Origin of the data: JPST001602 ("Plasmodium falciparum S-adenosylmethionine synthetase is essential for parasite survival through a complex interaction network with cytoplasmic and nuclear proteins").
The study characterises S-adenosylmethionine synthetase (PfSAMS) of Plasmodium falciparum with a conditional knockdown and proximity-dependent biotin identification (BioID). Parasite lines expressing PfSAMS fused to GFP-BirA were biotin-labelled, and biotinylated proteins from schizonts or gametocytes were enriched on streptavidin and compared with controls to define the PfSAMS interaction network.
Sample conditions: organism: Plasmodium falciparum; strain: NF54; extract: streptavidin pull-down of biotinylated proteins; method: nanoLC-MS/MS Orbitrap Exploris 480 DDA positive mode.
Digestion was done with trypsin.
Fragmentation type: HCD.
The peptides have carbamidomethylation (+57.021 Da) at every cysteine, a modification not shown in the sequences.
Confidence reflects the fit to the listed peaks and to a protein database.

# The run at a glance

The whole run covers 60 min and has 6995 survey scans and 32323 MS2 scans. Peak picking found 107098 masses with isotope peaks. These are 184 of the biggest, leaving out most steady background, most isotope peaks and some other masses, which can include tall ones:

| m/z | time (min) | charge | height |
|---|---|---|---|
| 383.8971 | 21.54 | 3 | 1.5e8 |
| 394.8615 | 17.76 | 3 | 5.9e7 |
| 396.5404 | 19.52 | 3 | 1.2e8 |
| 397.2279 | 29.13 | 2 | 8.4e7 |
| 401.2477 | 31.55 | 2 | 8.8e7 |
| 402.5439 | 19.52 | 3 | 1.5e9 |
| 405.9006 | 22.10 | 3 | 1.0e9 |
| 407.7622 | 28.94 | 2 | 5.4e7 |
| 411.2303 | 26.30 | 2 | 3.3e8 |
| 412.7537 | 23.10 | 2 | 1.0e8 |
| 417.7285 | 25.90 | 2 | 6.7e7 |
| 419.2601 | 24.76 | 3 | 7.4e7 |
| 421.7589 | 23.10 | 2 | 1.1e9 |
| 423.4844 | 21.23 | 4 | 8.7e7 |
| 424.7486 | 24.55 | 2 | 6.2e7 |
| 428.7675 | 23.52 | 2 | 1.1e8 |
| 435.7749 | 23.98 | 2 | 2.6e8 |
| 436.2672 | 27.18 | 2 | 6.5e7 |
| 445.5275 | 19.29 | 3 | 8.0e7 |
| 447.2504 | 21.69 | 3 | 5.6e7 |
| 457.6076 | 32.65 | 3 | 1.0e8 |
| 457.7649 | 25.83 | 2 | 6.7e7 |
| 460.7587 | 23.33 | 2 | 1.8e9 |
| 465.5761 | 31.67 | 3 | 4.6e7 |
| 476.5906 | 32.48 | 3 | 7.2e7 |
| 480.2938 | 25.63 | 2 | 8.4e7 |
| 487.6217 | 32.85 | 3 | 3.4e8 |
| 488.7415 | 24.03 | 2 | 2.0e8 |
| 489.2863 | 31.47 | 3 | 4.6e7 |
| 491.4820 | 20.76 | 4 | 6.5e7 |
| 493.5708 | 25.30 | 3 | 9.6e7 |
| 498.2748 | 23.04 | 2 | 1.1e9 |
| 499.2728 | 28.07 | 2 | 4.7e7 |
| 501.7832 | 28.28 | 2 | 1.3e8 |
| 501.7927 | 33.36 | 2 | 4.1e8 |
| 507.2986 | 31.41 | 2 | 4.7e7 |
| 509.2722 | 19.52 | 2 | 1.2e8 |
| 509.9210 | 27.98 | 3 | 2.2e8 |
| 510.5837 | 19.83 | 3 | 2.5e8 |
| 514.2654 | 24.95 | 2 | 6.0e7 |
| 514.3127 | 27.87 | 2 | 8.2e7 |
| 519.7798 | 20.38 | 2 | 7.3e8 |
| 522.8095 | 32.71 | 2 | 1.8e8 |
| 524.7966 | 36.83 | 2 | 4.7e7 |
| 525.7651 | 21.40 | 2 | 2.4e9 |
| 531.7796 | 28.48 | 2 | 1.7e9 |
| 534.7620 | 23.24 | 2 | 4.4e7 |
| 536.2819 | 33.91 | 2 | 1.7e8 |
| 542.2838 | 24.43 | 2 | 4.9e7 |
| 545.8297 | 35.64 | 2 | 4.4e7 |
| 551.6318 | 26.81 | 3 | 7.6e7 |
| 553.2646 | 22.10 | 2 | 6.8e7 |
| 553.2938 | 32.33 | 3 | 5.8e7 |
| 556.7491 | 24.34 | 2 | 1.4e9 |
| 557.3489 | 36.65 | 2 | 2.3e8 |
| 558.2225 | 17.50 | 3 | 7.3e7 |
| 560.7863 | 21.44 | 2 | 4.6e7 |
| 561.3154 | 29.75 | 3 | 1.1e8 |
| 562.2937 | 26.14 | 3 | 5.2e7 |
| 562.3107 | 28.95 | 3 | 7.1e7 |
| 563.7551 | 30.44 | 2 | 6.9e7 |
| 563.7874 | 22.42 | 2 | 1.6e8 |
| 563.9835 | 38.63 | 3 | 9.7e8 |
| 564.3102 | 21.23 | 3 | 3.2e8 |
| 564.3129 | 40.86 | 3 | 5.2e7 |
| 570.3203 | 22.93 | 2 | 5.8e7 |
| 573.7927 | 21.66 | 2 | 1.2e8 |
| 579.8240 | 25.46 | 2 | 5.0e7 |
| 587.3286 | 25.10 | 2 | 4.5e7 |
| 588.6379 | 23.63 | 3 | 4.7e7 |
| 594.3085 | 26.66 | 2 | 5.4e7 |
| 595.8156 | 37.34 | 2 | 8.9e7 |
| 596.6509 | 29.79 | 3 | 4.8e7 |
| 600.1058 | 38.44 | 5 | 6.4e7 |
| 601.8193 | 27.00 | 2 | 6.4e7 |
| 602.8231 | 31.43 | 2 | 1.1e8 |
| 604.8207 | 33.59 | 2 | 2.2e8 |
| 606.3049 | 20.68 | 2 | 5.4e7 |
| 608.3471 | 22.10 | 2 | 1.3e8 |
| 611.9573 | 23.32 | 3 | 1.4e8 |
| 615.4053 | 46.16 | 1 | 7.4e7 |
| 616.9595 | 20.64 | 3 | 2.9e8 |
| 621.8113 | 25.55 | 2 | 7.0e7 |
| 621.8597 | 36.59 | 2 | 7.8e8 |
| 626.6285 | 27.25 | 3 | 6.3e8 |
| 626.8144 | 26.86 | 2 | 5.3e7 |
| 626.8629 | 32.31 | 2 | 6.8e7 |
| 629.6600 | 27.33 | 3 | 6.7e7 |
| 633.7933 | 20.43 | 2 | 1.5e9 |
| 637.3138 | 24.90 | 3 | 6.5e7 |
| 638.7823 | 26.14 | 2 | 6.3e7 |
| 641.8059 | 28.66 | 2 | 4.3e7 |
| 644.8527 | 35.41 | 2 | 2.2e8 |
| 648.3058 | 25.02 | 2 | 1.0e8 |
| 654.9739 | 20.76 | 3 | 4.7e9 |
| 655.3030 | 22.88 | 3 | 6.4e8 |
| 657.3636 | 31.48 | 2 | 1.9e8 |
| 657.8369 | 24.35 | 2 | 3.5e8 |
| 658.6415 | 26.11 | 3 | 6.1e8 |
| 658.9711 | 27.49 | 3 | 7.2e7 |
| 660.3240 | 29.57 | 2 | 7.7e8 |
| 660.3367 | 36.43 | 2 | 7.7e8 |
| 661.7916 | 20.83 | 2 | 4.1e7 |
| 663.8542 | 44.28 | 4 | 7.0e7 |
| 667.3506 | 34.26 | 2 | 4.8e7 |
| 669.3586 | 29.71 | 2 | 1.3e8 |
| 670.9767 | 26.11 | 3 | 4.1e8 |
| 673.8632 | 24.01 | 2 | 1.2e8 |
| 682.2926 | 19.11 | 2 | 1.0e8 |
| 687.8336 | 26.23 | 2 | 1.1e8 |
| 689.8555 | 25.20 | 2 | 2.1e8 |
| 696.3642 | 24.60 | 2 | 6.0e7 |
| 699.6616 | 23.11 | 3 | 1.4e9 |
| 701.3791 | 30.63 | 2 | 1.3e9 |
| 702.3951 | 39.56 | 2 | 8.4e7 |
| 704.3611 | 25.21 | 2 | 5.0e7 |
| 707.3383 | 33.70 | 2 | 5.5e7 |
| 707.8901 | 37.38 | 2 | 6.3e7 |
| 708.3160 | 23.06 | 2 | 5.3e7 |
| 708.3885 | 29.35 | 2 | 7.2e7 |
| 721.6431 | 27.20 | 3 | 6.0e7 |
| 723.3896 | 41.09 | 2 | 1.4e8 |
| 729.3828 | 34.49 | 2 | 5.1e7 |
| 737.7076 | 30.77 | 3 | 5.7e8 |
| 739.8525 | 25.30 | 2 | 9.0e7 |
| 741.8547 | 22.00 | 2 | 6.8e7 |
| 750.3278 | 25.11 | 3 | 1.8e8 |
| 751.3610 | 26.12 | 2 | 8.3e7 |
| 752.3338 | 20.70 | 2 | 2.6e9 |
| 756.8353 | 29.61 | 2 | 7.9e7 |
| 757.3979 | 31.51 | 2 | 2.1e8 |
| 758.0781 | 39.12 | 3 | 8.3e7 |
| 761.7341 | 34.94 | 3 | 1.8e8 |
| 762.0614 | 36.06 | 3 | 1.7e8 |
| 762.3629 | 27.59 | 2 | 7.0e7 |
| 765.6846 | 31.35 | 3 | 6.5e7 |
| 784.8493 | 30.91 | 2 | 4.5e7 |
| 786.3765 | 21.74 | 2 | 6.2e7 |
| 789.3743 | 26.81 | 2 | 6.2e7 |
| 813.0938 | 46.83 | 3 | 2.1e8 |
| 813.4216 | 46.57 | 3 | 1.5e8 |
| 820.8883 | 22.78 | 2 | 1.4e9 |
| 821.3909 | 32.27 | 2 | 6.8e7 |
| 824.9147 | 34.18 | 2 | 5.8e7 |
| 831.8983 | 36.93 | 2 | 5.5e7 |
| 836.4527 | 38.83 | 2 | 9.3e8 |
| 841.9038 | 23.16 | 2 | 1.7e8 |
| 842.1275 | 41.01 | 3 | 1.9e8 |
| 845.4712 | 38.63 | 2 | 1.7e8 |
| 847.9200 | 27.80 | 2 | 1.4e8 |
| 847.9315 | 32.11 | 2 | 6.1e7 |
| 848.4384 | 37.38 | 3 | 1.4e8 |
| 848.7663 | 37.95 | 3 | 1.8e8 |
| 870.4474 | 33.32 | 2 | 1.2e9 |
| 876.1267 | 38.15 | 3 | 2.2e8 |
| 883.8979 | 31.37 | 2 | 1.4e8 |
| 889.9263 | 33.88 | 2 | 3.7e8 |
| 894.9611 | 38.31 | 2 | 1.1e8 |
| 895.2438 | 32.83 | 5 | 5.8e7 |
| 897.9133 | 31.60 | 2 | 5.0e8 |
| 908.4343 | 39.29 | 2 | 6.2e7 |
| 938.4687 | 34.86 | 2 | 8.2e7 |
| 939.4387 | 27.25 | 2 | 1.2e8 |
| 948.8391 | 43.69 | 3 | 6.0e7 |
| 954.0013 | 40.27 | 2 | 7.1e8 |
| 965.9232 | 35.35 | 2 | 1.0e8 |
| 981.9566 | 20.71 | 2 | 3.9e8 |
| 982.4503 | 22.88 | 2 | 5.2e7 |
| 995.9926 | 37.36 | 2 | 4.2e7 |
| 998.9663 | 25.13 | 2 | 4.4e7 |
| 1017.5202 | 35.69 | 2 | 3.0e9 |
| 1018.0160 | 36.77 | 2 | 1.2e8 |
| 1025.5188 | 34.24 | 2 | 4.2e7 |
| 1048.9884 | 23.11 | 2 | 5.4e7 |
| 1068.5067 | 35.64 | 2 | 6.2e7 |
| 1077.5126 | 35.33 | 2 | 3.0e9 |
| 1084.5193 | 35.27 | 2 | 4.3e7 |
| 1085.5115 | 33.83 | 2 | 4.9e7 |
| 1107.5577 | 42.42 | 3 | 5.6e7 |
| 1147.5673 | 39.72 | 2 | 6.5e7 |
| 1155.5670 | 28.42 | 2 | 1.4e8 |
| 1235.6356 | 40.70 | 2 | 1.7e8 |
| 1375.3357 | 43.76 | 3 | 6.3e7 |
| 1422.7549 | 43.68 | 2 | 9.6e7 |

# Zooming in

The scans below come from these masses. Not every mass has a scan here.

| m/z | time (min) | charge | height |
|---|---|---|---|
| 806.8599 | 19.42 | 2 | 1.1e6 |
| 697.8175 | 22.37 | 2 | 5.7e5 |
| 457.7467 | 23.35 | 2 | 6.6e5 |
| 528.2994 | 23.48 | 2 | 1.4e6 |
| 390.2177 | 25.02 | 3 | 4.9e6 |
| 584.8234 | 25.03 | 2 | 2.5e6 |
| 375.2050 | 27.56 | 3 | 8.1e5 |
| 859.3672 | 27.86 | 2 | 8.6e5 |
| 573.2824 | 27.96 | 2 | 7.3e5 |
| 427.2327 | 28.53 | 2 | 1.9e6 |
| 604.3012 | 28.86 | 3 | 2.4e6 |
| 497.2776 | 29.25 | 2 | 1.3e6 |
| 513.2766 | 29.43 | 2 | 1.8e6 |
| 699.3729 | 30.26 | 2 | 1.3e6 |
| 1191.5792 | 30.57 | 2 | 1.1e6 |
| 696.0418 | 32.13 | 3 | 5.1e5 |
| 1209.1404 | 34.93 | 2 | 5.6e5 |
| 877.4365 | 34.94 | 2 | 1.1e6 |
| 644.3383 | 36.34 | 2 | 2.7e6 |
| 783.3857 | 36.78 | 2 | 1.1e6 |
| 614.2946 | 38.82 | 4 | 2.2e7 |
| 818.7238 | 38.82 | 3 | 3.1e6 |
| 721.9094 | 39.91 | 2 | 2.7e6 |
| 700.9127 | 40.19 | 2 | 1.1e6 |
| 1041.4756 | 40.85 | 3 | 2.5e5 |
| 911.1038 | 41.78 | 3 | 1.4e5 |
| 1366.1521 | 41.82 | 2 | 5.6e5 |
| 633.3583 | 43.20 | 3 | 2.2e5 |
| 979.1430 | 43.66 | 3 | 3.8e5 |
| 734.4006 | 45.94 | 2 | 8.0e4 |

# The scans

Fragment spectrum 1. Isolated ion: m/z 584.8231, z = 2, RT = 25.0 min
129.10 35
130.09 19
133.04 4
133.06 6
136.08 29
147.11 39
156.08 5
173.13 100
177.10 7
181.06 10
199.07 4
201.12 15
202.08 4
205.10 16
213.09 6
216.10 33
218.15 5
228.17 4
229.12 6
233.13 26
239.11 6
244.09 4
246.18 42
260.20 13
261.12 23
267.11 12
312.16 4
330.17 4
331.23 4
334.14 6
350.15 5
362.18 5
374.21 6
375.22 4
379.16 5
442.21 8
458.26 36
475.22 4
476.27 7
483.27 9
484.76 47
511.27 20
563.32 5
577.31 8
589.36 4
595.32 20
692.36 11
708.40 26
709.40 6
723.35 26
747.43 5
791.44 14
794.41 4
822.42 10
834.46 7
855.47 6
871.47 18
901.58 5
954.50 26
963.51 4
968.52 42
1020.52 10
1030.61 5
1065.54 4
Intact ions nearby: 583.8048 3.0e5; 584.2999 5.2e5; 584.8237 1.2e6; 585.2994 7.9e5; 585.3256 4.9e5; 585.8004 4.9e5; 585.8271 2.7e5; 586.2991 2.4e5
Proposed sequence: SIPYIHPDVK
Assignment confidence: very high
Competing matches: none
Matched peaks:
129.10 35 y1-H2O
130.09 19 y1-NH3
133.04 4 none
133.06 6 none
136.08 29 immonium Y
147.11 39 y1
156.08 5 none
173.13 100 a2
177.10 7 none
181.06 10 none
199.07 4 none
201.12 15 b2
202.08 4 none
205.10 16 none
213.09 6 PD internal
216.10 33 none
218.15 5 none
228.17 4 y2-H2O
229.12 6 none
233.13 26 PY-CO internal
239.11 6 none
244.09 4 none
246.18 42 y2
260.20 13 none
261.12 23 PY internal
267.11 12 none
312.16 4 PDV internal
330.17 4 none
331.23 4 none
334.14 6 none
350.15 5 HPD internal
362.18 5 none
374.21 6 IPY internal
375.22 4 none
379.16 5 none
442.21 8 none
458.26 36 y4
475.22 4 none
476.27 7 none
483.27 9 none
484.76 47 y8++
511.27 20 PYIH internal
563.32 5 none
577.31 8 y5-H2O
589.36 4 none
595.32 20 y5
692.36 11 none
708.40 26 y6
709.40 6 none
723.35 26 PYIHPD internal
747.43 5 none
791.44 14 none
794.41 4 none
822.42 10 none
834.46 7 none
855.47 6 none
871.47 18 y7
901.58 5 none
954.50 26 none
963.51 4 none
968.52 42 y8
1020.52 10 none
1030.61 5 none
1065.54 4 none
Further peaks fit a co-eluting peptide: SQYVETMLAK, charge 2, m/z 585.30; its peaks: 216.10: b2, 218.15: y2, 331.23: y3, 379.16: b3, 563.32: y5, 692.36: y6, 791.44: y7, 954.50: y8

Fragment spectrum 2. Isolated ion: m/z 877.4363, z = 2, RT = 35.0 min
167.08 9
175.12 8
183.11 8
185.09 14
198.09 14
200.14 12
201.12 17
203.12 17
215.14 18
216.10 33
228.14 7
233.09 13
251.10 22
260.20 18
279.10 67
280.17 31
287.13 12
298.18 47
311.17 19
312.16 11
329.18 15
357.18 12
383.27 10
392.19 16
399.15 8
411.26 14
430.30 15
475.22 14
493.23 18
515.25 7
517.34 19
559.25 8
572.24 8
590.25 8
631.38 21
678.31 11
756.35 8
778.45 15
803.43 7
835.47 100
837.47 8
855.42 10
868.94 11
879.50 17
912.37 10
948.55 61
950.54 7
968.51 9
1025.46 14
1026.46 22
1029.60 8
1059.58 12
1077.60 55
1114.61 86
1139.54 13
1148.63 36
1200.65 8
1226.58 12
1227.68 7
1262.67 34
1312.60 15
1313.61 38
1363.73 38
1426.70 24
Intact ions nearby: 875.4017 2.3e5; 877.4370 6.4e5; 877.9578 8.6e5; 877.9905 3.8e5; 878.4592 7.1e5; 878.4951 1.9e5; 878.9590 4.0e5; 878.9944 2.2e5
Proposed sequence: QSIISSIINDDETYR
Assignment confidence: high
Competing matches: none
Matched peaks:
167.08 9 none
175.12 8 y1
183.11 8 none
185.09 14 none
198.09 14 b2-H2O
200.14 12 none
201.12 17 none
203.12 17 none
215.14 18 none
216.10 33 b2
228.14 7 none
233.09 13 none
251.10 22 none
260.20 18 none
279.10 67 none
280.17 31 none
287.13 12 none
298.18 47 none
311.17 19 b3-H2O
312.16 11 b3-NH3
329.18 15 b3
357.18 12 none
383.27 10 none
392.19 16 none
399.15 8 none
411.26 14 none
430.30 15 none
475.22 14 none
493.23 18 none
515.25 7 none
517.34 19 none
559.25 8 none
572.24 8 none
590.25 8 none
631.38 21 none
678.31 11 none
756.35 8 none
778.45 15 none
803.43 7 none
835.47 100 none
837.47 8 none
855.42 10 none
868.94 11 none
879.50 17 none
912.37 10 y7
948.55 61 none
950.54 7 none
968.51 9 none
1025.46 14 y8
1026.46 22 none
1029.60 8 none
1059.58 12 none
1077.60 55 none
1114.61 86 none
1139.54 13 none
1148.63 36 none
1200.65 8 none
1226.58 12 none
1227.68 7 none
1262.67 34 none
1312.60 15 y11
1313.61 38 none
1363.73 38 none
1426.70 24 none

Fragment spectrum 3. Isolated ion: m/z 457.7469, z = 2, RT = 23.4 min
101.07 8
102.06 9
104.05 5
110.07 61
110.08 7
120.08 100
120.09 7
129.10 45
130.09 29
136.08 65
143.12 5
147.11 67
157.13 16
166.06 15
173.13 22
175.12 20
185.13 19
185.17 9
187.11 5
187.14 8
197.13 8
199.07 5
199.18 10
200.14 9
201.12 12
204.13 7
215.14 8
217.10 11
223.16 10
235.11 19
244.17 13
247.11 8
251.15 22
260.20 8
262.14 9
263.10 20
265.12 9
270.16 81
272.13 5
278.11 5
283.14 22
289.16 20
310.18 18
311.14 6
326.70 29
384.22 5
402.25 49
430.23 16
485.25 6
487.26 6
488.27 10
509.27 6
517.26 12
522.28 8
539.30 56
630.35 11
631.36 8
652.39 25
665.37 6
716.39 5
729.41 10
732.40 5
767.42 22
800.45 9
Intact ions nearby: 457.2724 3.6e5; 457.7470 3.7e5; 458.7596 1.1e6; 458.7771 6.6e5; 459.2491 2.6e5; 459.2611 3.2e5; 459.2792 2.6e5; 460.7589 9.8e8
Proposed sequence: FDIHINR
Assignment confidence: very high
Competing matches: none
Matched peaks:
101.07 8 none
102.06 9 none
104.05 5 none
110.07 61 immonium H
110.08 7 none
120.08 100 immonium F
120.09 7 none
129.10 45 none
130.09 29 none
136.08 65 none
143.12 5 none
147.11 67 none
157.13 16 none
166.06 15 none
173.13 22 none
175.12 20 y1
185.13 19 none
185.17 9 none
187.11 5 none
187.14 8 none
197.13 8 none
199.07 5 none
199.18 10 none
200.14 9 none
201.12 12 none
204.13 7 none
215.14 8 none
217.10 11 none
223.16 10 IH-CO internal
235.11 19 a2
244.17 13 none
247.11 8 none
251.15 22 IH internal
260.20 8 none
262.14 9 none
263.10 20 b2
265.12 9 none
270.16 81 y4++
272.13 5 y2-NH3
278.11 5 none
283.14 22 none
289.16 20 y2
310.18 18 none
311.14 6 none
326.70 29 y5++
384.22 5 y6++
402.25 49 y3
430.23 16 none
485.25 6 none
487.26 6 none
488.27 10 none
509.27 6 none
517.26 12 none
522.28 8 y4-NH3
539.30 56 y4
630.35 11 none
631.36 8 none
652.39 25 y5
665.37 6 none
716.39 5 none
729.41 10 none
732.40 5 none
767.42 22 y6
800.45 9 none

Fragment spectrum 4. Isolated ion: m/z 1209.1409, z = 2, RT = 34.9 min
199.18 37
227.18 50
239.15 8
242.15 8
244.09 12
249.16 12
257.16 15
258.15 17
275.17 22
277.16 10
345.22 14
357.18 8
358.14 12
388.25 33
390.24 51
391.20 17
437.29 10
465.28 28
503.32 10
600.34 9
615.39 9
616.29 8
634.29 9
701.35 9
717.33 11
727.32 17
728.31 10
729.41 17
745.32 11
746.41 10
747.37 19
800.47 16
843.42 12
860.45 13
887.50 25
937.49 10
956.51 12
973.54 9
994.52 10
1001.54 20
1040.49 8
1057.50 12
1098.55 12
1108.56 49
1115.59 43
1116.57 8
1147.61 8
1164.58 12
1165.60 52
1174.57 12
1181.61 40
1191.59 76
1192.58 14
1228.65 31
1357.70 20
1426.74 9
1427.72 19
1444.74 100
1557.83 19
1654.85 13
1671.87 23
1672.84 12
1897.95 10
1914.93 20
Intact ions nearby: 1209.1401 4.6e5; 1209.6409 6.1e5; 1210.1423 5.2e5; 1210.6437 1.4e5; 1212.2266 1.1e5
Proposed sequence: IIYLNENISELNNSANNIIQK
Assignment confidence: very high
Competing matches: none
Matched peaks:
199.18 37 a2
227.18 50 b2
239.15 8 none
242.15 8 IQ internal
244.09 12 NE internal
249.16 12 IY-CO internal
257.16 15 y2-H2O
258.15 17 y2-NH3
275.17 22 y2
277.16 10 IY internal
345.22 14 none
357.18 8 LNE internal
358.14 12 NEN internal
388.25 33 y3
390.24 51 b3
391.20 17 YLN internal
437.29 10 none
465.28 28 none
503.32 10 b4
600.34 9 b5-NH3
615.39 9 y5
616.29 8 none
634.29 9 none
701.35 9 none
717.33 11 none
727.32 17 none
728.31 10 none
729.41 17 none
745.32 11 none
746.41 10 b6
747.37 19 none
800.47 16 y7
843.42 12 b7-NH3
860.45 13 b7
887.50 25 y8
937.49 10 none
956.51 12 b8-NH3
973.54 9 b8
994.52 10 none
1001.54 20 y9
1040.49 8 none
1057.50 12 none
1098.55 12 y10-NH3
1108.56 49 none
1115.59 43 y10
1116.57 8 none
1147.61 8 none
1164.58 12 none
1165.60 52 none
1174.57 12 none
1181.61 40 none
1191.59 76 none
1192.58 14 none
1228.65 31 y11
1357.70 20 y12
1426.74 9 y13-H2O
1427.72 19 y13-NH3
1444.74 100 y13
1557.83 19 y14
1654.85 13 y15-NH3
1671.87 23 y15
1672.84 12 none
1897.95 10 y17-NH3
1914.93 20 y17

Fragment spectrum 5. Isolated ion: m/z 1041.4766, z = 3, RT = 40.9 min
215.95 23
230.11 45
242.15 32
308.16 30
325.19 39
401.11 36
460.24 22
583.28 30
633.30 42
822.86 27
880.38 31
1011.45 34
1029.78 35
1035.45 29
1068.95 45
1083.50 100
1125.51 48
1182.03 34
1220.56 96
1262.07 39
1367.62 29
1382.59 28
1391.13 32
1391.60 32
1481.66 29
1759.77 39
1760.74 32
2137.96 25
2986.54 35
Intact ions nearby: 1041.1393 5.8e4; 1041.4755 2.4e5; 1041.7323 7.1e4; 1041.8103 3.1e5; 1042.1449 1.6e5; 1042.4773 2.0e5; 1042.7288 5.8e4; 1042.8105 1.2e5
Proposed sequence: QTIQECIIDYVDYNFHSQMYNSPTR
Assignment confidence: very high
Competing matches: none
Matched peaks:
215.95 23 none
230.11 45 b2
242.15 32 IQ internal
308.16 30 none
325.19 39 b3-H2O
401.11 36 none
460.24 22 y4
583.28 30 b5-NH3
633.30 42 none
822.86 27 y13++
880.38 31 y14++
1011.45 34 y16++
1029.78 35 none
1035.45 29 prec-H2O+++
1068.95 45 y17++
1083.50 100 y9
1125.51 48 y18++
1182.03 34 y19++
1220.56 96 y10
1262.07 39 y20++
1367.62 29 y11
1382.59 28 none
1391.13 32 none
1391.60 32 none
1481.66 29 y12
1759.77 39 y14
1760.74 32 none
2137.96 25 none
2986.54 35 none

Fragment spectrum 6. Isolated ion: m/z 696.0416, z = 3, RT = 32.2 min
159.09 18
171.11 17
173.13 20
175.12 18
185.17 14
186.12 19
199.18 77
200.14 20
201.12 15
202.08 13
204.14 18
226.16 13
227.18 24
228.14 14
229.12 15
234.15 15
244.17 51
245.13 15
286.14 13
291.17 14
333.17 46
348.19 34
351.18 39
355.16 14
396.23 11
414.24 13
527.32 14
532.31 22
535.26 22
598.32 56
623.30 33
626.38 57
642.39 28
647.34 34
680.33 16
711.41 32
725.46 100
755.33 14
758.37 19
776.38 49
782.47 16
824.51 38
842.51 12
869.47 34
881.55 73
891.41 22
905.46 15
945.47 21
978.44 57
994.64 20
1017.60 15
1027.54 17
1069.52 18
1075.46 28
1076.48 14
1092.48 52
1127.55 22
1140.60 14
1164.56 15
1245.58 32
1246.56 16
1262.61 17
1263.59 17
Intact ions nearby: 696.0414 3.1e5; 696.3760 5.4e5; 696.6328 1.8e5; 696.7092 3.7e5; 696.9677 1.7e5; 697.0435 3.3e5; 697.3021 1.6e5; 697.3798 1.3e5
Proposed sequence: KLGDIVVVGINSDEDALNSK
Assignment confidence: very high
Competing matches: none
Matched peaks:
159.09 18 none
171.11 17 none
173.13 20 none
175.12 18 none
185.17 14 none
186.12 19 none
199.18 77 none
200.14 20 none
201.12 15 none
202.08 13 none
204.14 18 none
226.16 13 none
227.18 24 none
228.14 14 none
229.12 15 none
234.15 15 y2
244.17 51 none
245.13 15 none
286.14 13 LGD internal
291.17 14 none
333.17 46 none
348.19 34 y3
351.18 39 none
355.16 14 none
396.23 11 b4-H2O
414.24 13 none
527.32 14 b5
532.31 22 y5
535.26 22 none
598.32 56 none
623.30 33 none
626.38 57 b6
642.39 28 none
647.34 34 y6
680.33 16 none
711.41 32 none
725.46 100 b7
755.33 14 none
758.37 19 y7-H2O
776.38 49 y7
782.47 16 none
824.51 38 none
842.51 12 none
869.47 34 none
881.55 73 b9
891.41 22 y8
905.46 15 none
945.47 21 none
978.44 57 y9
994.64 20 b10
1017.60 15 none
1027.54 17 none
1069.52 18 none
1075.46 28 y10-NH3
1076.48 14 none
1092.48 52 y10
1127.55 22 none
1140.60 14 none
1164.56 15 none
1245.58 32 none
1246.56 16 none
1262.61 17 none
1263.59 17 none

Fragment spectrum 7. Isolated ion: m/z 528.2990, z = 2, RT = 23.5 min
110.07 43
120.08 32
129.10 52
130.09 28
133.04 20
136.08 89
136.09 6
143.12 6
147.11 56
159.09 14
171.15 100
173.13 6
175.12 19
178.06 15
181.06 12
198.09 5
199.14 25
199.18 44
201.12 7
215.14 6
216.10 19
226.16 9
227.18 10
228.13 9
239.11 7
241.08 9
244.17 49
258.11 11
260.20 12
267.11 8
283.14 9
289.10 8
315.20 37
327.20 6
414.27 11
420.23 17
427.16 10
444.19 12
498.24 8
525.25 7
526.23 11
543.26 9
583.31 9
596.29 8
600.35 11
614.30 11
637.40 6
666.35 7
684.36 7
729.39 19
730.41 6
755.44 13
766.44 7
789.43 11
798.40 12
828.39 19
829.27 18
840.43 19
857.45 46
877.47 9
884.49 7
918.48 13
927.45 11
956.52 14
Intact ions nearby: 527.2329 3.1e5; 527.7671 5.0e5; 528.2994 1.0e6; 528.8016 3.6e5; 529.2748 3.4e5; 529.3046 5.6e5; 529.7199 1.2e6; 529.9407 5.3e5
Proposed sequence: VVQEWVAPK
Assignment confidence: very high
Competing matches: none
Matched peaks:
110.07 43 none
120.08 32 none
129.10 52 y1-H2O
130.09 28 y1-NH3
133.04 20 none
136.08 89 none
136.09 6 none
143.12 6 none
147.11 56 y1
159.09 14 immonium W
171.15 100 a2
173.13 6 none
175.12 19 none
178.06 15 none
181.06 12 none
198.09 5 none
199.14 25 b2
199.18 44 none
201.12 7 none
215.14 6 none
216.10 19 none
226.16 9 y2-H2O
227.18 10 none
228.13 9 none
239.11 7 none
241.08 9 none
244.17 49 y2
258.11 11 none
260.20 12 none
267.11 8 none
283.14 9 none
289.10 8 none
315.20 37 y3
327.20 6 b3
414.27 11 y4
420.23 17 y7-H2O++
427.16 10 none
444.19 12 QEW internal
498.24 8 none
525.25 7 none
526.23 11 none
543.26 9 VQEW internal
583.31 9 none
596.29 8 none
600.35 11 y5
614.30 11 none
637.40 6 none
666.35 7 none
684.36 7 none
729.39 19 y6
730.41 6 none
755.44 13 none
766.44 7 none
789.43 11 none
798.40 12 none
828.39 19 none
829.27 18 none
840.43 19 y7-NH3
857.45 46 y7
877.47 9 none
884.49 7 none
918.48 13 none
927.45 11 none
956.52 14 y8

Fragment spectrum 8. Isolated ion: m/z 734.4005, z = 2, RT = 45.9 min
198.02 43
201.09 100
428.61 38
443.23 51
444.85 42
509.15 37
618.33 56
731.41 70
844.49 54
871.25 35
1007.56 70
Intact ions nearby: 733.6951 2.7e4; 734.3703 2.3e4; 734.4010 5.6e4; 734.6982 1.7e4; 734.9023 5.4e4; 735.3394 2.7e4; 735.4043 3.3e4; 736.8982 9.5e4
Proposed sequence: EAFLYILGWDIK
Assignment confidence: high
Competing matches: none
Matched peaks:
198.02 43 none
201.09 100 b2
428.61 38 none
443.23 51 b4-H2O
444.85 42 none
509.15 37 none
618.33 56 y5
731.41 70 y6
844.49 54 y7
871.25 35 none
1007.56 70 y8

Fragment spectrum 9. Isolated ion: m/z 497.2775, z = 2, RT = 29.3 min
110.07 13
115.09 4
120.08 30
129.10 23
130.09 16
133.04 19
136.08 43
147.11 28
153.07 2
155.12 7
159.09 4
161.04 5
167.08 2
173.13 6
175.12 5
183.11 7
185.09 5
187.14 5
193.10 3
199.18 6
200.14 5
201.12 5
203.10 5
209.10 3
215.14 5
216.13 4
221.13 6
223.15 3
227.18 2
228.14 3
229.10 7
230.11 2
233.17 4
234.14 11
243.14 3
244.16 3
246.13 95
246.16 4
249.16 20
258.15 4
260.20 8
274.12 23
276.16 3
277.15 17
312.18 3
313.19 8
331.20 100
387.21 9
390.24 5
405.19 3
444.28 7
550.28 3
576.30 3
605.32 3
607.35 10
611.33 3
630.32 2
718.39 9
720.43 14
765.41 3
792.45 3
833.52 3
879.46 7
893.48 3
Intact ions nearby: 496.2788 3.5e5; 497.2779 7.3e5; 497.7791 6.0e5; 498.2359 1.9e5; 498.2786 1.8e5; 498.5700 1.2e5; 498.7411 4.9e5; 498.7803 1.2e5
Proposed sequence: CLIYIPSK
Assignment confidence: very high
Competing matches: none
Matched peaks:
110.07 13 none
115.09 4 none
120.08 30 none
129.10 23 y1-H2O
130.09 16 y1-NH3
133.04 19 a1
136.08 43 immonium Y
147.11 28 y1
153.07 2 none
155.12 7 none
159.09 4 none
161.04 5 none
167.08 2 PS-H2O internal
173.13 6 none
175.12 5 none
183.11 7 none
185.09 5 PS internal
187.14 5 none
193.10 3 none
199.18 6 LI-CO internal
200.14 5 none
201.12 5 none
203.10 5 none
209.10 3 none
215.14 5 none
216.13 4 y2-H2O
221.13 6 none
223.15 3 none
227.18 2 LI internal
228.14 3 none
229.10 7 none
230.11 2 none
233.17 4 none
234.14 11 y2
243.14 3 none
244.16 3 none
246.13 95 a2
246.16 4 none
249.16 20 IY-CO internal
258.15 4 none
260.20 8 none
274.12 23 b2
276.16 3 none
277.15 17 IY internal
312.18 3 none
313.19 8 y3-H2O
331.20 100 y3
387.21 9 b3
390.24 5 LIY internal
405.19 3 none
444.28 7 y4
550.28 3 b4
576.30 3 none
605.32 3 none
607.35 10 y5
611.33 3 none
630.32 2 none
718.39 9 none
720.43 14 y6
765.41 3 none
792.45 3 none
833.52 3 y7
879.46 7 none
893.48 3 none

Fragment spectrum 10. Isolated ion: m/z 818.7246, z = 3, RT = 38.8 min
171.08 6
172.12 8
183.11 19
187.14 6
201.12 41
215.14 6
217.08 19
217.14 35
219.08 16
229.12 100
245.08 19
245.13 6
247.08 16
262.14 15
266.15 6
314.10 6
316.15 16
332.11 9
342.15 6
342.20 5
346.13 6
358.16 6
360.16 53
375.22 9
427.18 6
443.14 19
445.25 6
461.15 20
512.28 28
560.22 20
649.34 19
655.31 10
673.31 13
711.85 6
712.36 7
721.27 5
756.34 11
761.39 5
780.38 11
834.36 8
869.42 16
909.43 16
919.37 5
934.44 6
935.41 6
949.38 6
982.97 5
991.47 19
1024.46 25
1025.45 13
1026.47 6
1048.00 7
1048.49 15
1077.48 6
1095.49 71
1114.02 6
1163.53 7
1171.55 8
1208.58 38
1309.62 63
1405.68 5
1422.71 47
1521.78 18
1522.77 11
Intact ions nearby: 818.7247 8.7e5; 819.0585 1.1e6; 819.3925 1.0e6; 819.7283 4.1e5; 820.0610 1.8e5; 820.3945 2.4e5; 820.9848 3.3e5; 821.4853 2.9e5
Proposed sequence: IDMIDESEVLTIADEMHHIDK
Assignment confidence: very high
Competing matches: none
Matched peaks:
171.08 6 none
172.12 8 none
183.11 19 none
187.14 6 LT-CO internal
201.12 41 a2
215.14 6 LT internal
217.08 19 ES internal
217.14 35 MI-CO internal
219.08 16 DM-CO internal
229.12 100 b2
245.08 19 DE internal
245.13 6 MI internal
247.08 16 DM internal
262.14 15 y2
266.15 6 none
314.10 6 DES-H2O internal
316.15 16 SEV internal
332.11 9 DES internal
342.15 6 b3-H2O
342.20 5 EVL internal
346.13 6 ESE internal
358.16 6 IDE internal
360.16 53 b3
375.22 9 y3
427.18 6 none
443.14 19 none
445.25 6 none
461.15 20 DESE internal
512.28 28 y4
560.22 20 none
649.34 19 y5
655.31 10 y11++
673.31 13 none
711.85 6 y12++
712.36 7 y12++ isotope
721.27 5 none
756.34 11 none
761.39 5 y13++
780.38 11 y6
834.36 8 none
869.42 16 y15++
909.43 16 y7
919.37 5 none
934.44 6 none
935.41 6 none
949.38 6 none
982.97 5 none
991.47 19 y17++
1024.46 25 y8
1025.45 13 none
1026.47 6 none
1048.00 7 y18++
1048.49 15 none
1077.48 6 y9-H2O
1095.49 71 y9
1114.02 6 none
1163.53 7 none
1171.55 8 none
1208.58 38 y10
1309.62 63 y11
1405.68 5 y12-NH3
1422.71 47 y12
1521.78 18 y13
1522.77 11 none

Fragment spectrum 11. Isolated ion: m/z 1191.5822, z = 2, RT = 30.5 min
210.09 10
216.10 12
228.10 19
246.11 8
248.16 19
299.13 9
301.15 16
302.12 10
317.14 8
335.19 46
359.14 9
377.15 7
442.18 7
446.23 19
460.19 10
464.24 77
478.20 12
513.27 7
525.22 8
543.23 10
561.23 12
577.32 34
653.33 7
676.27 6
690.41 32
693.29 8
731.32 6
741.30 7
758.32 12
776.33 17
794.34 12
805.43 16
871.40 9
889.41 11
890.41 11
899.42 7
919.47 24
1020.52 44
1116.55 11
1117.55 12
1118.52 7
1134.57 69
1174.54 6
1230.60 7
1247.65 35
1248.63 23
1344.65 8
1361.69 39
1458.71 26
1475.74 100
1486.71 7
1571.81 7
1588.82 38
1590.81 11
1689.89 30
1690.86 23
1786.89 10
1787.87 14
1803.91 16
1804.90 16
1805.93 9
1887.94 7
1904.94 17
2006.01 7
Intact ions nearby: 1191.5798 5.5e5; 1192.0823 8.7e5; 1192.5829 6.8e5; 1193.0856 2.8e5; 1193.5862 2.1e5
Proposed sequence: ASSMTTNTINNLNTNDLIESTK
Assignment confidence: very high
Competing matches: none
Matched peaks:
210.09 10 none
216.10 12 TN internal
228.10 19 b3-H2O
246.11 8 b3
248.16 19 y2
299.13 9 TTN-H2O internal
301.15 16 none
302.12 10 none
317.14 8 TTN internal
335.19 46 y3
359.14 9 b4-H2O
377.15 7 b4
442.18 7 none
446.23 19 y4-H2O
460.19 10 b5-H2O
464.24 77 y4
478.20 12 b5
513.27 7 none
525.22 8 none
543.23 10 none
561.23 12 b6-H2O
577.32 34 y5
653.33 7 none
676.27 6 none
690.41 32 y6
693.29 8 b7
731.32 6 none
741.30 7 none
758.32 12 none
776.33 17 b8-H2O
794.34 12 b8
805.43 16 y7
871.40 9 none
889.41 11 b9-H2O
890.41 11 b9-H2O isotope
899.42 7 none
919.47 24 y8
1020.52 44 y9
1116.55 11 y10-H2O
1117.55 12 y10-NH3
1118.52 7 none
1134.57 69 y10
1174.54 6 none
1230.60 7 none
1247.65 35 y11
1248.63 23 none
1344.65 8 y12-NH3
1361.69 39 y12
1458.71 26 y13-NH3
1475.74 100 y13
1486.71 7 none
1571.81 7 y14-NH3
1588.82 38 y14
1590.81 11 none
1689.89 30 y15
1690.86 23 none
1786.89 10 y16-NH3
1787.87 14 none
1803.91 16 y16
1804.90 16 none
1805.93 9 none
1887.94 7 y17-NH3
1904.94 17 y17
2006.01 7 y18

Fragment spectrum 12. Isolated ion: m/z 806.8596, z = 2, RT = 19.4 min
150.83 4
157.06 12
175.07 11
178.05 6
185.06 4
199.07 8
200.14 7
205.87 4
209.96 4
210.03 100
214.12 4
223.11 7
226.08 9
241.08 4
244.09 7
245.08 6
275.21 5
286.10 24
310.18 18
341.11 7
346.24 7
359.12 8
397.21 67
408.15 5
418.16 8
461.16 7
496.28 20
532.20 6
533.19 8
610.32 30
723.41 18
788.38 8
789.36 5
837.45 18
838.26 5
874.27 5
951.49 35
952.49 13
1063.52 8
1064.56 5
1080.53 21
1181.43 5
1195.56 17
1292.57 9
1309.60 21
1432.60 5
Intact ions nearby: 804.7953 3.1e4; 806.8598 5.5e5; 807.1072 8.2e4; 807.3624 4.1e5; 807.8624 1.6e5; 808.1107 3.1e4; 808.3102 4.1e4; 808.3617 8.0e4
Proposed sequence: SSENDENNLNVSYK
Assignment confidence: very high
Competing matches: none
Matched peaks:
150.83 4 none
157.06 12 b2-H2O
175.07 11 b2
178.05 6 none
185.06 4 none
199.07 8 none
200.14 7 none
205.87 4 none
209.96 4 none
210.03 100 none
214.12 4 NV internal
223.11 7 none
226.08 9 EN-H2O internal
241.08 4 none
244.09 7 EN internal
245.08 6 DE internal
275.21 5 none
286.10 24 b3-H2O
310.18 18 y2
341.11 7 END-H2O internal
346.24 7 none
359.12 8 END internal
397.21 67 y3
408.15 5 none
418.16 8 b4
461.16 7 none
496.28 20 y4
532.20 6 none
533.19 8 b5
610.32 30 y5
723.41 18 y6
788.38 8 none
789.36 5 none
837.45 18 y7
838.26 5 none
874.27 5 none
951.49 35 y8
952.49 13 none
1063.52 8 y9-NH3
1064.56 5 none
1080.53 21 y9
1181.43 5 none
1195.56 17 y10
1292.57 9 y11-NH3
1309.60 21 y11
1432.60 5 none

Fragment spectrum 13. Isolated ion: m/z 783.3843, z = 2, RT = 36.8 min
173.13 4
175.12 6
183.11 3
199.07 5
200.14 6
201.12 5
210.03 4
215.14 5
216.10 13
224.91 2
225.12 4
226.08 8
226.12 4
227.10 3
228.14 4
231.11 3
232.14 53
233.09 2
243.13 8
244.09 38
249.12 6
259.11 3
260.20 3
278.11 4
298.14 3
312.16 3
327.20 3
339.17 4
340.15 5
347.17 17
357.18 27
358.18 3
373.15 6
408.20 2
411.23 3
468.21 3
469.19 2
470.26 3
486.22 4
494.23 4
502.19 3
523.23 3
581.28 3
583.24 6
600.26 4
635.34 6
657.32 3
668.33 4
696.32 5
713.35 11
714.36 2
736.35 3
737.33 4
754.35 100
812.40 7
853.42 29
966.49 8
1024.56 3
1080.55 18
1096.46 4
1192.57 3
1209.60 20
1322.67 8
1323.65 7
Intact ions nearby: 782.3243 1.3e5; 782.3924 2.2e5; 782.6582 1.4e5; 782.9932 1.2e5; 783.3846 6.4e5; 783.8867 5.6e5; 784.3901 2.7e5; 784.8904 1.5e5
Proposed sequence: unassigned

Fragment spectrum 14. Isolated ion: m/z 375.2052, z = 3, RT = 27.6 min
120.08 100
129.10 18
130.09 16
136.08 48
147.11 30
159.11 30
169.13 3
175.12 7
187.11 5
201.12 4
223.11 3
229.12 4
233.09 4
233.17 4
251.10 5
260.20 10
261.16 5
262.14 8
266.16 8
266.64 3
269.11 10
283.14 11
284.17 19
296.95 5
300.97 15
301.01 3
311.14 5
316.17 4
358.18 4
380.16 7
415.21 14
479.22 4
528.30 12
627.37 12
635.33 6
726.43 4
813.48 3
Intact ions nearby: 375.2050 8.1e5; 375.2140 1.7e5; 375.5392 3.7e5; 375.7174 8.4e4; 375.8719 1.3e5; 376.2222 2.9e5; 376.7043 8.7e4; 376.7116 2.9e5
Proposed sequence: FYSVVLMHK
Assignment confidence: very high
Competing matches: none
Matched peaks:
120.08 100 immonium F
129.10 18 y1-H2O
130.09 16 y1-NH3
136.08 48 immonium Y
147.11 30 y1
159.11 30 SV-CO internal
169.13 3 none
175.12 7 none
187.11 5 SV internal
201.12 4 none
223.11 3 YS-CO internal
229.12 4 none
233.09 4 YS-H2O internal
233.17 4 none
251.10 5 YS internal
260.20 10 none
261.16 5 none
262.14 8 none
266.16 8 y2-H2O
266.64 3 none
269.11 10 MH internal
283.14 11 a2
284.17 19 y2
296.95 5 none
300.97 15 none
301.01 3 none
311.14 5 b2
316.17 4 none
358.18 4 none
380.16 7 b3-H2O
415.21 14 y3
479.22 4 b4-H2O
528.30 12 y4
627.37 12 y5
635.33 6 none
726.43 4 y6
813.48 3 y7

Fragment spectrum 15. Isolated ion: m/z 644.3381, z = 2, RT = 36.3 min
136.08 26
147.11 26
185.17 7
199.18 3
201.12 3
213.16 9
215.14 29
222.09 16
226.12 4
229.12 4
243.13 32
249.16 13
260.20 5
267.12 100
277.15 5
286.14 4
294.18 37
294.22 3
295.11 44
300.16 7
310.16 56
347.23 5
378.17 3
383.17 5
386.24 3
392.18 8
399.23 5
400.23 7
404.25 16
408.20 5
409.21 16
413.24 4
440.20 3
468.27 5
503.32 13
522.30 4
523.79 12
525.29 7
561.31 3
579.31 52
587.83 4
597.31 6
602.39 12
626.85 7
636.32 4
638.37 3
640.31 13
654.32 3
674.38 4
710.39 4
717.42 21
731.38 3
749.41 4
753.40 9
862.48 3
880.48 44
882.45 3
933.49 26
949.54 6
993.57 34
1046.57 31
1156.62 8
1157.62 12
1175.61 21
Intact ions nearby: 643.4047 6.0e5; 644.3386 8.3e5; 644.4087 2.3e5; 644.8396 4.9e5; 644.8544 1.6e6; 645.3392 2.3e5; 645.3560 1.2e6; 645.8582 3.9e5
Proposed sequence: MYLYDVVGSLK
Assignment confidence: very high
Competing matches: none
Matched peaks:
136.08 26 immonium Y
147.11 26 y1
185.17 7 none
199.18 3 none
201.12 3 SL internal
213.16 9 none
215.14 29 none
222.09 16 none
226.12 4 none
229.12 4 none
243.13 32 none
249.16 13 YL-CO internal
260.20 5 y2
267.12 100 a2
277.15 5 YL internal
286.14 4 none
294.18 37 none
294.22 3 none
295.11 44 b2
300.16 7 none
310.16 56 none
347.23 5 y3
378.17 3 YDV internal
383.17 5 none
386.24 3 y4-H2O
392.18 8 LYD internal
399.23 5 none
400.23 7 none
404.25 16 y4
408.20 5 b3
409.21 16 none
413.24 4 none
440.20 3 none
468.27 5 none
503.32 13 y5
522.30 4 none
523.79 12 none
525.29 7 none
561.31 3 none
579.31 52 none
587.83 4 none
597.31 6 none
602.39 12 y6
626.85 7 none
636.32 4 none
638.37 3 none
640.31 13 none
654.32 3 none
674.38 4 none
710.39 4 none
717.42 21 y7
731.38 3 none
749.41 4 none
753.40 9 none
862.48 3 none
880.48 44 y8
882.45 3 none
933.49 26 none
949.54 6 none
993.57 34 y9
1046.57 31 none
1156.62 8 y10
1157.62 12 none
1175.61 21 none

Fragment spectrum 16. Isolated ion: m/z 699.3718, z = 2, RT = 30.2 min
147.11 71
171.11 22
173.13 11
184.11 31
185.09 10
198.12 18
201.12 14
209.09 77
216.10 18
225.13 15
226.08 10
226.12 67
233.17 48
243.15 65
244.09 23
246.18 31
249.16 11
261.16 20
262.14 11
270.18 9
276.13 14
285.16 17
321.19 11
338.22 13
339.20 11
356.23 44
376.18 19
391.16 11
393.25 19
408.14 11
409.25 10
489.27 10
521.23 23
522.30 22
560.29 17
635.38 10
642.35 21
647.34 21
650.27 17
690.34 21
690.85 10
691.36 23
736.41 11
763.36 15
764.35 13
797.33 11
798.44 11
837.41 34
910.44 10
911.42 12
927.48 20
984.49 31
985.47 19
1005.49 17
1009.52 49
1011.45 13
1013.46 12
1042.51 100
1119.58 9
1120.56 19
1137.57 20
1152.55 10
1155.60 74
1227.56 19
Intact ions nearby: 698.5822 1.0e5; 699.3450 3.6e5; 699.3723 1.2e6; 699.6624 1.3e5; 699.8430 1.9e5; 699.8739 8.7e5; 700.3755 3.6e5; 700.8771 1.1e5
Proposed sequence: NKIDEYIEFVK
Assignment confidence: very high
Competing matches: none
Matched peaks:
147.11 71 y1
171.11 22 none
173.13 11 none
184.11 31 none
185.09 10 none
198.12 18 none
201.12 14 none
209.09 77 none
216.10 18 none
225.13 15 b2-H2O
226.08 10 none
226.12 67 b2-NH3
233.17 48 none
243.15 65 b2
244.09 23 none
246.18 31 y2
249.16 11 none
261.16 20 none
262.14 11 none
270.18 9 none
276.13 14 none
285.16 17 none
321.19 11 none
338.22 13 b3-H2O
339.20 11 b3-NH3
356.23 44 b3
376.18 19 none
391.16 11 none
393.25 19 y3
408.14 11 DEY internal
409.25 10 none
489.27 10 none
521.23 23 IDEY internal
522.30 22 y4
560.29 17 none
635.38 10 y5
642.35 21 y10++
647.34 21 none
650.27 17 none
690.34 21 none
690.85 10 prec-NH3++
691.36 23 none
736.41 11 none
763.36 15 b6
764.35 13 none
797.33 11 none
798.44 11 y6
837.41 34 none
910.44 10 none
911.42 12 none
927.48 20 y7
984.49 31 none
985.47 19 none
1005.49 17 b8
1009.52 49 none
1011.45 13 none
1013.46 12 none
1042.51 100 y8
1119.58 9 none
1120.56 19 none
1137.57 20 y9-H2O
1152.55 10 b9
1155.60 74 y9
1227.56 19 none
Further peaks fit a co-eluting peptide: AVNEFFNSLNDK, charge 2, m/z 699.34; its peaks: 171.11: b2, 262.14: y2, 285.16: b3, 376.18: y3, 489.27: y4, 690.34: y6, 837.41: y7, 984.49: y8, 1227.56: y10

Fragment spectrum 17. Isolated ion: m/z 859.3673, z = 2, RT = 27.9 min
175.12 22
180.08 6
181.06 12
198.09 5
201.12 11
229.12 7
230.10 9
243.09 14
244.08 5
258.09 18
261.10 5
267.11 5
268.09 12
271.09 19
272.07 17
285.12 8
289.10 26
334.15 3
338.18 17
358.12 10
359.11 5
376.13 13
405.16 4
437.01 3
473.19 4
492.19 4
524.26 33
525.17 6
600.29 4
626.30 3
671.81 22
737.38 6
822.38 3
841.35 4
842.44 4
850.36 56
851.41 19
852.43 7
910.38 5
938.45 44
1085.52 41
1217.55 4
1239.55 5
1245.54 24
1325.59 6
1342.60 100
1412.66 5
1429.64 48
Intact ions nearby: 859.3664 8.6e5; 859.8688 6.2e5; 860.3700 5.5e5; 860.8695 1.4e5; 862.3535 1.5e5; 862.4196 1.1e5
Proposed sequence: QCSPCFSNNVWYR
Assignment confidence: very high
Competing matches: none
Matched peaks:
175.12 22 y1
180.08 6 none
181.06 12 none
198.09 5 none
201.12 11 none
229.12 7 none
230.10 9 PC-CO internal
243.09 14 none
244.08 5 none
258.09 18 PC internal
261.10 5 a2
267.11 5 none
268.09 12 none
271.09 19 b2-H2O
272.07 17 b2-NH3
285.12 8 none
289.10 26 b2
334.15 3 none
338.18 17 y2
358.12 10 b3-H2O
359.11 5 b3-NH3
376.13 13 b3
405.16 4 none
437.01 3 none
473.19 4 b4
492.19 4 SPCF internal
524.26 33 y3
525.17 6 none
600.29 4 none
626.30 3 none
671.81 22 y10++
737.38 6 y5
822.38 3 none
841.35 4 none
842.44 4 none
850.36 56 prec-H2O++
851.41 19 y6
852.43 7 none
910.38 5 none
938.45 44 y7
1085.52 41 y8
1217.55 4 none
1239.55 5 none
1245.54 24 y9
1325.59 6 y10-NH3
1342.60 100 y10
1412.66 5 none
1429.64 48 y11

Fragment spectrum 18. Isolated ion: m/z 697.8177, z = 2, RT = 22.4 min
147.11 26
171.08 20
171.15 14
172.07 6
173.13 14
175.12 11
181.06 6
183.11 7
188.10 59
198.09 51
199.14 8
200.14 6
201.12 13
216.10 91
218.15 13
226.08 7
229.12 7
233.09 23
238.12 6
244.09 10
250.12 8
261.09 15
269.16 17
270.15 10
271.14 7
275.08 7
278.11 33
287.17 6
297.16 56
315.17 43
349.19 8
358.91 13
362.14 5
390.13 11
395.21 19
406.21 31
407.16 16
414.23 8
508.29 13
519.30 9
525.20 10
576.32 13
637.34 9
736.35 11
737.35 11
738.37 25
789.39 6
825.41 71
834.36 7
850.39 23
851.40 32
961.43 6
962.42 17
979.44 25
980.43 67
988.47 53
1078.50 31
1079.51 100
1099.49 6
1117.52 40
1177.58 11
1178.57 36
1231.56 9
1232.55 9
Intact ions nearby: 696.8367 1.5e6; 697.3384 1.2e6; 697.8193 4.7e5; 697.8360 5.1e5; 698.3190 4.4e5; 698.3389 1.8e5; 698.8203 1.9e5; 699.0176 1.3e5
Proposed sequence: YNEYSTEIGYR
Assignment confidence: very high
Competing matches: none
Matched peaks:
147.11 26 none
171.08 20 none
171.15 14 none
172.07 6 none
173.13 14 none
175.12 11 y1
181.06 6 none
183.11 7 none
188.10 59 none
198.09 51 none
199.14 8 none
200.14 6 none
201.12 13 none
216.10 91 none
218.15 13 none
226.08 7 none
229.12 7 none
233.09 23 none
238.12 6 none
244.09 10 none
250.12 8 a2
261.09 15 b2-NH3
269.16 17 none
270.15 10 none
271.14 7 none
275.08 7 none
278.11 33 b2
287.17 6 none
297.16 56 none
315.17 43 none
349.19 8 none
358.91 13 none
362.14 5 none
390.13 11 b3-NH3
395.21 19 y3
406.21 31 none
407.16 16 b3
414.23 8 none
508.29 13 y4
519.30 9 none
525.20 10 none
576.32 13 none
637.34 9 y5
736.35 11 none
737.35 11 none
738.37 25 y6
789.39 6 none
825.41 71 y7
834.36 7 none
850.39 23 none
851.40 32 none
961.43 6 none
962.42 17 none
979.44 25 none
980.43 67 none
988.47 53 y8
1078.50 31 none
1079.51 100 none
1099.49 6 y9-H2O
1117.52 40 y9
1177.58 11 none
1178.57 36 none
1231.56 9 y10
1232.55 9 none
Further peaks fit a co-eluting peptide: NTVVENCGLGMAK, charge 2, m/z 696.84; its peaks: 147.11: y1, 216.10: b2, 218.15: y2, 315.17: b3, 349.19: y3, 406.21: y4, 414.23: b4, 519.30: y5, 576.32: y6, 736.35: y7, 850.39: y8, 1078.50: y10, 1177.58: y11

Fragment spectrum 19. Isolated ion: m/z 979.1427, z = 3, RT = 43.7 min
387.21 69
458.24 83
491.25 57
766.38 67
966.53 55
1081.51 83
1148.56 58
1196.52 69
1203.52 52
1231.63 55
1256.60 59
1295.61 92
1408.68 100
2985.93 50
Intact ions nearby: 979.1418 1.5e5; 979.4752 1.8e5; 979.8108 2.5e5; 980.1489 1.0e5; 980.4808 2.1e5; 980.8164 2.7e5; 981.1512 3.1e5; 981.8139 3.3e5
Proposed sequence: SLWAFGPENNSPNILVDDSLFQETNK
Assignment confidence: high
Competing matches: none
Matched peaks:
387.21 69 b3
458.24 83 b4
491.25 57 y4
766.38 67 y6
966.53 55 none
1081.51 83 y9
1148.56 58 none
1196.52 69 y10
1203.52 52 none
1231.63 55 none
1256.60 59 none
1295.61 92 y11
1408.68 100 y12
2985.93 50 none

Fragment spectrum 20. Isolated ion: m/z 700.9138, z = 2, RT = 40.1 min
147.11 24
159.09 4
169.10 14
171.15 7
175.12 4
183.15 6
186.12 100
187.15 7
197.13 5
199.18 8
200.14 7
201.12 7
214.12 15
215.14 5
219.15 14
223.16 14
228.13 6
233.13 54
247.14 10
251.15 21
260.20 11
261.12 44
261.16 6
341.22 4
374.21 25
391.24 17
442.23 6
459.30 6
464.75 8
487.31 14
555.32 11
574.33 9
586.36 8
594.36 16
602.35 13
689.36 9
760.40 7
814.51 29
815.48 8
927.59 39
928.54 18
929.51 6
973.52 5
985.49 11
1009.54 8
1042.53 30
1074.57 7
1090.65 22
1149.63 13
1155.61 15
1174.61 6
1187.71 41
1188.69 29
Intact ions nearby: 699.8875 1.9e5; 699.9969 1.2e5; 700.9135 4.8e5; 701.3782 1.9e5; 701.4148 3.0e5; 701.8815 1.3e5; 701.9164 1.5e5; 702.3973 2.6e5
Proposed sequence: NVPYLLVDNIIK
Assignment confidence: very high
Competing matches: none
Matched peaks:
147.11 24 y1
159.09 4 none
169.10 14 none
171.15 7 none
175.12 4 none
183.15 6 none
186.12 100 a2
187.15 7 none
197.13 5 none
199.18 8 none
200.14 7 none
201.12 7 none
214.12 15 b2
215.14 5 none
219.15 14 none
223.16 14 none
228.13 6 none
233.13 54 none
247.14 10 none
251.15 21 none
260.20 11 y2
261.12 44 none
261.16 6 none
341.22 4 NII internal
374.21 25 PYL internal
391.24 17 none
442.23 6 LVDN internal
459.30 6 none
464.75 8 none
487.31 14 none
555.32 11 none
574.33 9 none
586.36 8 PYLLV internal
594.36 16 y10++
602.35 13 y5
689.36 9 none
760.40 7 none
814.51 29 y7
815.48 8 none
927.59 39 y8
928.54 18 none
929.51 6 none
973.52 5 none
985.49 11 none
1009.54 8 none
1042.53 30 none
1074.57 7 none
1090.65 22 y9
1149.63 13 none
1155.61 15 none
1174.61 6 none
1187.71 41 y10
1188.69 29 none

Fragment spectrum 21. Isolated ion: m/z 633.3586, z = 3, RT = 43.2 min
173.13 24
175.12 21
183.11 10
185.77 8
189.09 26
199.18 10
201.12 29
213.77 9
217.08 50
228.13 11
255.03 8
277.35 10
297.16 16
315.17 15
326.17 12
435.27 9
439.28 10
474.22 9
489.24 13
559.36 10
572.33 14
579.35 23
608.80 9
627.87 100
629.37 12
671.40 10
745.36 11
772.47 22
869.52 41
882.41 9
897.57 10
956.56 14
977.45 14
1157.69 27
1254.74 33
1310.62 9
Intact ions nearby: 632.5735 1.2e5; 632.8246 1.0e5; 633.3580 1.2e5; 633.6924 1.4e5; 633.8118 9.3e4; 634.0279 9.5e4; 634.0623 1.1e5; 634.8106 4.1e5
Proposed sequence: SEINSLPPYLIVHFLR
Assignment confidence: very high
Competing matches: none
Matched peaks:
173.13 24 SL-CO internal
175.12 21 y1
183.11 10 SL-H2O internal
185.77 8 none
189.09 26 a2
199.18 10 none
201.12 29 SL internal
213.77 9 none
217.08 50 b2
228.13 11 IN internal
255.03 8 none
277.35 10 none
297.16 16 INS-H2O internal
315.17 15 INS internal
326.17 12 none
435.27 9 y3
439.28 10 none
474.22 9 none
489.24 13 none
559.36 10 none
572.33 14 y4
579.35 23 y9++
608.80 9 none
627.87 100 y10++
629.37 12 none
671.40 10 y5
745.36 11 none
772.47 22 none
869.52 41 none
882.41 9 none
897.57 10 y7
956.56 14 none
977.45 14 none
1157.69 27 y9
1254.74 33 y10
1310.62 9 none

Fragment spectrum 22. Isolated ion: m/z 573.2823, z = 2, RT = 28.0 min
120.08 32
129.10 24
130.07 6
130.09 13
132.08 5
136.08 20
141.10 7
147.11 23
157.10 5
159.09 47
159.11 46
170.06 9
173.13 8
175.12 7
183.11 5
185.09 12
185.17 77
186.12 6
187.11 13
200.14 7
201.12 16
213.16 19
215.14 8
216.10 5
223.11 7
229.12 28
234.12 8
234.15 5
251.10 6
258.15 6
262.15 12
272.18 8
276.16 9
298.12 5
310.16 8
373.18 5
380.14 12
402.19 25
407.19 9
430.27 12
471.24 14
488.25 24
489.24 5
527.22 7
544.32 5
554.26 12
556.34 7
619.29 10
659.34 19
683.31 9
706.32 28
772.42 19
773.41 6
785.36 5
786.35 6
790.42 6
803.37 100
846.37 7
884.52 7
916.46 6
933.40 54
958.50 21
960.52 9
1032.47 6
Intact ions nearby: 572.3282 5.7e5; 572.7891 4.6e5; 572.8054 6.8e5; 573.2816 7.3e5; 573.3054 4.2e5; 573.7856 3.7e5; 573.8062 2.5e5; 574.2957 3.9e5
Proposed sequence: LVSYEFMEK
Assignment confidence: very high
Competing matches: none
Matched peaks:
120.08 32 immonium F
129.10 24 y1-H2O
130.07 6 none
130.09 13 y1-NH3
132.08 5 none
136.08 20 immonium Y
141.10 7 none
147.11 23 y1
157.10 5 none
159.09 47 none
159.11 46 none
170.06 9 none
173.13 8 none
175.12 7 none
183.11 5 none
185.09 12 none
185.17 77 a2
186.12 6 none
187.11 13 none
200.14 7 none
201.12 16 none
213.16 19 b2
215.14 8 none
216.10 5 none
223.11 7 none
229.12 28 none
234.12 8 none
234.15 5 none
251.10 6 none
258.15 6 y2-H2O
262.15 12 none
272.18 8 none
276.16 9 y2
298.12 5 none
310.16 8 none
373.18 5 none
380.14 12 SYE internal
402.19 25 none
407.19 9 y3
430.27 12 none
471.24 14 none
488.25 24 none
489.24 5 none
527.22 7 SYEF internal
544.32 5 none
554.26 12 y4
556.34 7 none
619.29 10 none
659.34 19 none
683.31 9 y5
706.32 28 none
772.42 19 none
773.41 6 none
785.36 5 none
786.35 6 none
790.42 6 none
803.37 100 none
846.37 7 y6
884.52 7 none
916.46 6 none
933.40 54 y7
958.50 21 none
960.52 9 none
1032.47 6 y8
Further peaks fit a co-eluting peptide: LDIPSMPESR, charge 2, m/z 572.79; its peaks: 175.12: y1, 229.12: b2, 262.15: y2, 488.25: y4, 619.29: y5, 706.32: y6, 803.37: y7, 916.46: y8

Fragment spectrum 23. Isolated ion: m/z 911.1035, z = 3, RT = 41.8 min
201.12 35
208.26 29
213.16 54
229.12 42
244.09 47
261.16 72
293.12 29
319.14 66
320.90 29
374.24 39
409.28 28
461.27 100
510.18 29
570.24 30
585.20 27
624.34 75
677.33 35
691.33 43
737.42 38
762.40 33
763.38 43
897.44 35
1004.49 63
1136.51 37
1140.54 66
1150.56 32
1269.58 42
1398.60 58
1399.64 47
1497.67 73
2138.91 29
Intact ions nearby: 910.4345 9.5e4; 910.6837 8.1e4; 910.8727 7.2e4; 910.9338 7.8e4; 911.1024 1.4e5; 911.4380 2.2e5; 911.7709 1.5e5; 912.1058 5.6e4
Proposed sequence: LVYEGEVVDMVVEENECLYSLNK
Assignment confidence: very high
Competing matches: none
Matched peaks:
201.12 35 SL internal
208.26 29 none
213.16 54 b2
229.12 42 EV internal
244.09 47 EN internal
261.16 72 y2
293.12 29 none
319.14 66 none
320.90 29 none
374.24 39 y3
409.28 28 none
461.27 100 y4
510.18 29 none
570.24 30 none
585.20 27 none
624.34 75 y5
677.33 35 none
691.33 43 b6
737.42 38 y6
762.40 33 none
763.38 43 none
897.44 35 y7
1004.49 63 b9
1136.51 37 none
1140.54 66 y9
1150.56 32 none
1269.58 42 y10
1398.60 58 y11
1399.64 47 none
1497.67 73 y12
2138.91 29 none

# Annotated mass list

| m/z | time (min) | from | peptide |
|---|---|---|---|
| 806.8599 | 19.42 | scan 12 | SSENDENNLNVSYK |
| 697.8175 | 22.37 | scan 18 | YNEYSTEIGYR |
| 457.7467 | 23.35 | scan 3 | FDIHINR |
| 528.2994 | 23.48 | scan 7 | VVQEWVAPK |
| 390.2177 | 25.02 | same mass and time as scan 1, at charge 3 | SIPYIHPDVK |
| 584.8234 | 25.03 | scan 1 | SIPYIHPDVK |
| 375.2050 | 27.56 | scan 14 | FYSVVLMHK |
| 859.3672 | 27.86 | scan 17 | QCSPCFSNNVWYR |
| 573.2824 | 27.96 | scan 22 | LVSYEFMEK |
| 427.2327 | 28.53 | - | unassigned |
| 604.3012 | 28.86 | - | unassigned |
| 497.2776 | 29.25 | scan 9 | CLIYIPSK |
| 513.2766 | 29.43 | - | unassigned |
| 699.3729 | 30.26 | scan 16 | NKIDEYIEFVK |
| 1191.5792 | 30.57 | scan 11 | ASSMTTNTINNLNTNDLIESTK |
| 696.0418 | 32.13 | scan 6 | KLGDIVVVGINSDEDALNSK |
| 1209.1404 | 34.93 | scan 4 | IIYLNENISELNNSANNIIQK |
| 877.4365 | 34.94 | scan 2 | QSIISSIINDDETYR |
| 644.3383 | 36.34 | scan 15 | MYLYDVVGSLK |
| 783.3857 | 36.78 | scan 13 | unassigned |
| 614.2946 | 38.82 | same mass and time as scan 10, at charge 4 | IDMIDESEVLTIADEMHHIDK |
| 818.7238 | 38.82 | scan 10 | IDMIDESEVLTIADEMHHIDK |
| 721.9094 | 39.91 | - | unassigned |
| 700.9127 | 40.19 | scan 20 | NVPYLLVDNIIK |
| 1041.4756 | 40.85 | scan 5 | QTIQECIIDYVDYNFHSQMYNSPTR |
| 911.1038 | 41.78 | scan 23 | LVYEGEVVDMVVEENECLYSLNK |
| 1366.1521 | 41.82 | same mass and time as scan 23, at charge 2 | LVYEGEVVDMVVEENECLYSLNK |
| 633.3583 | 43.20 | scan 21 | SEINSLPPYLIVHFLR |
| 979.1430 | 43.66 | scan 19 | SLWAFGPENNSPNILVDDSLFQETNK |
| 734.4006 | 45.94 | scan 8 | EAFLYILGWDIK |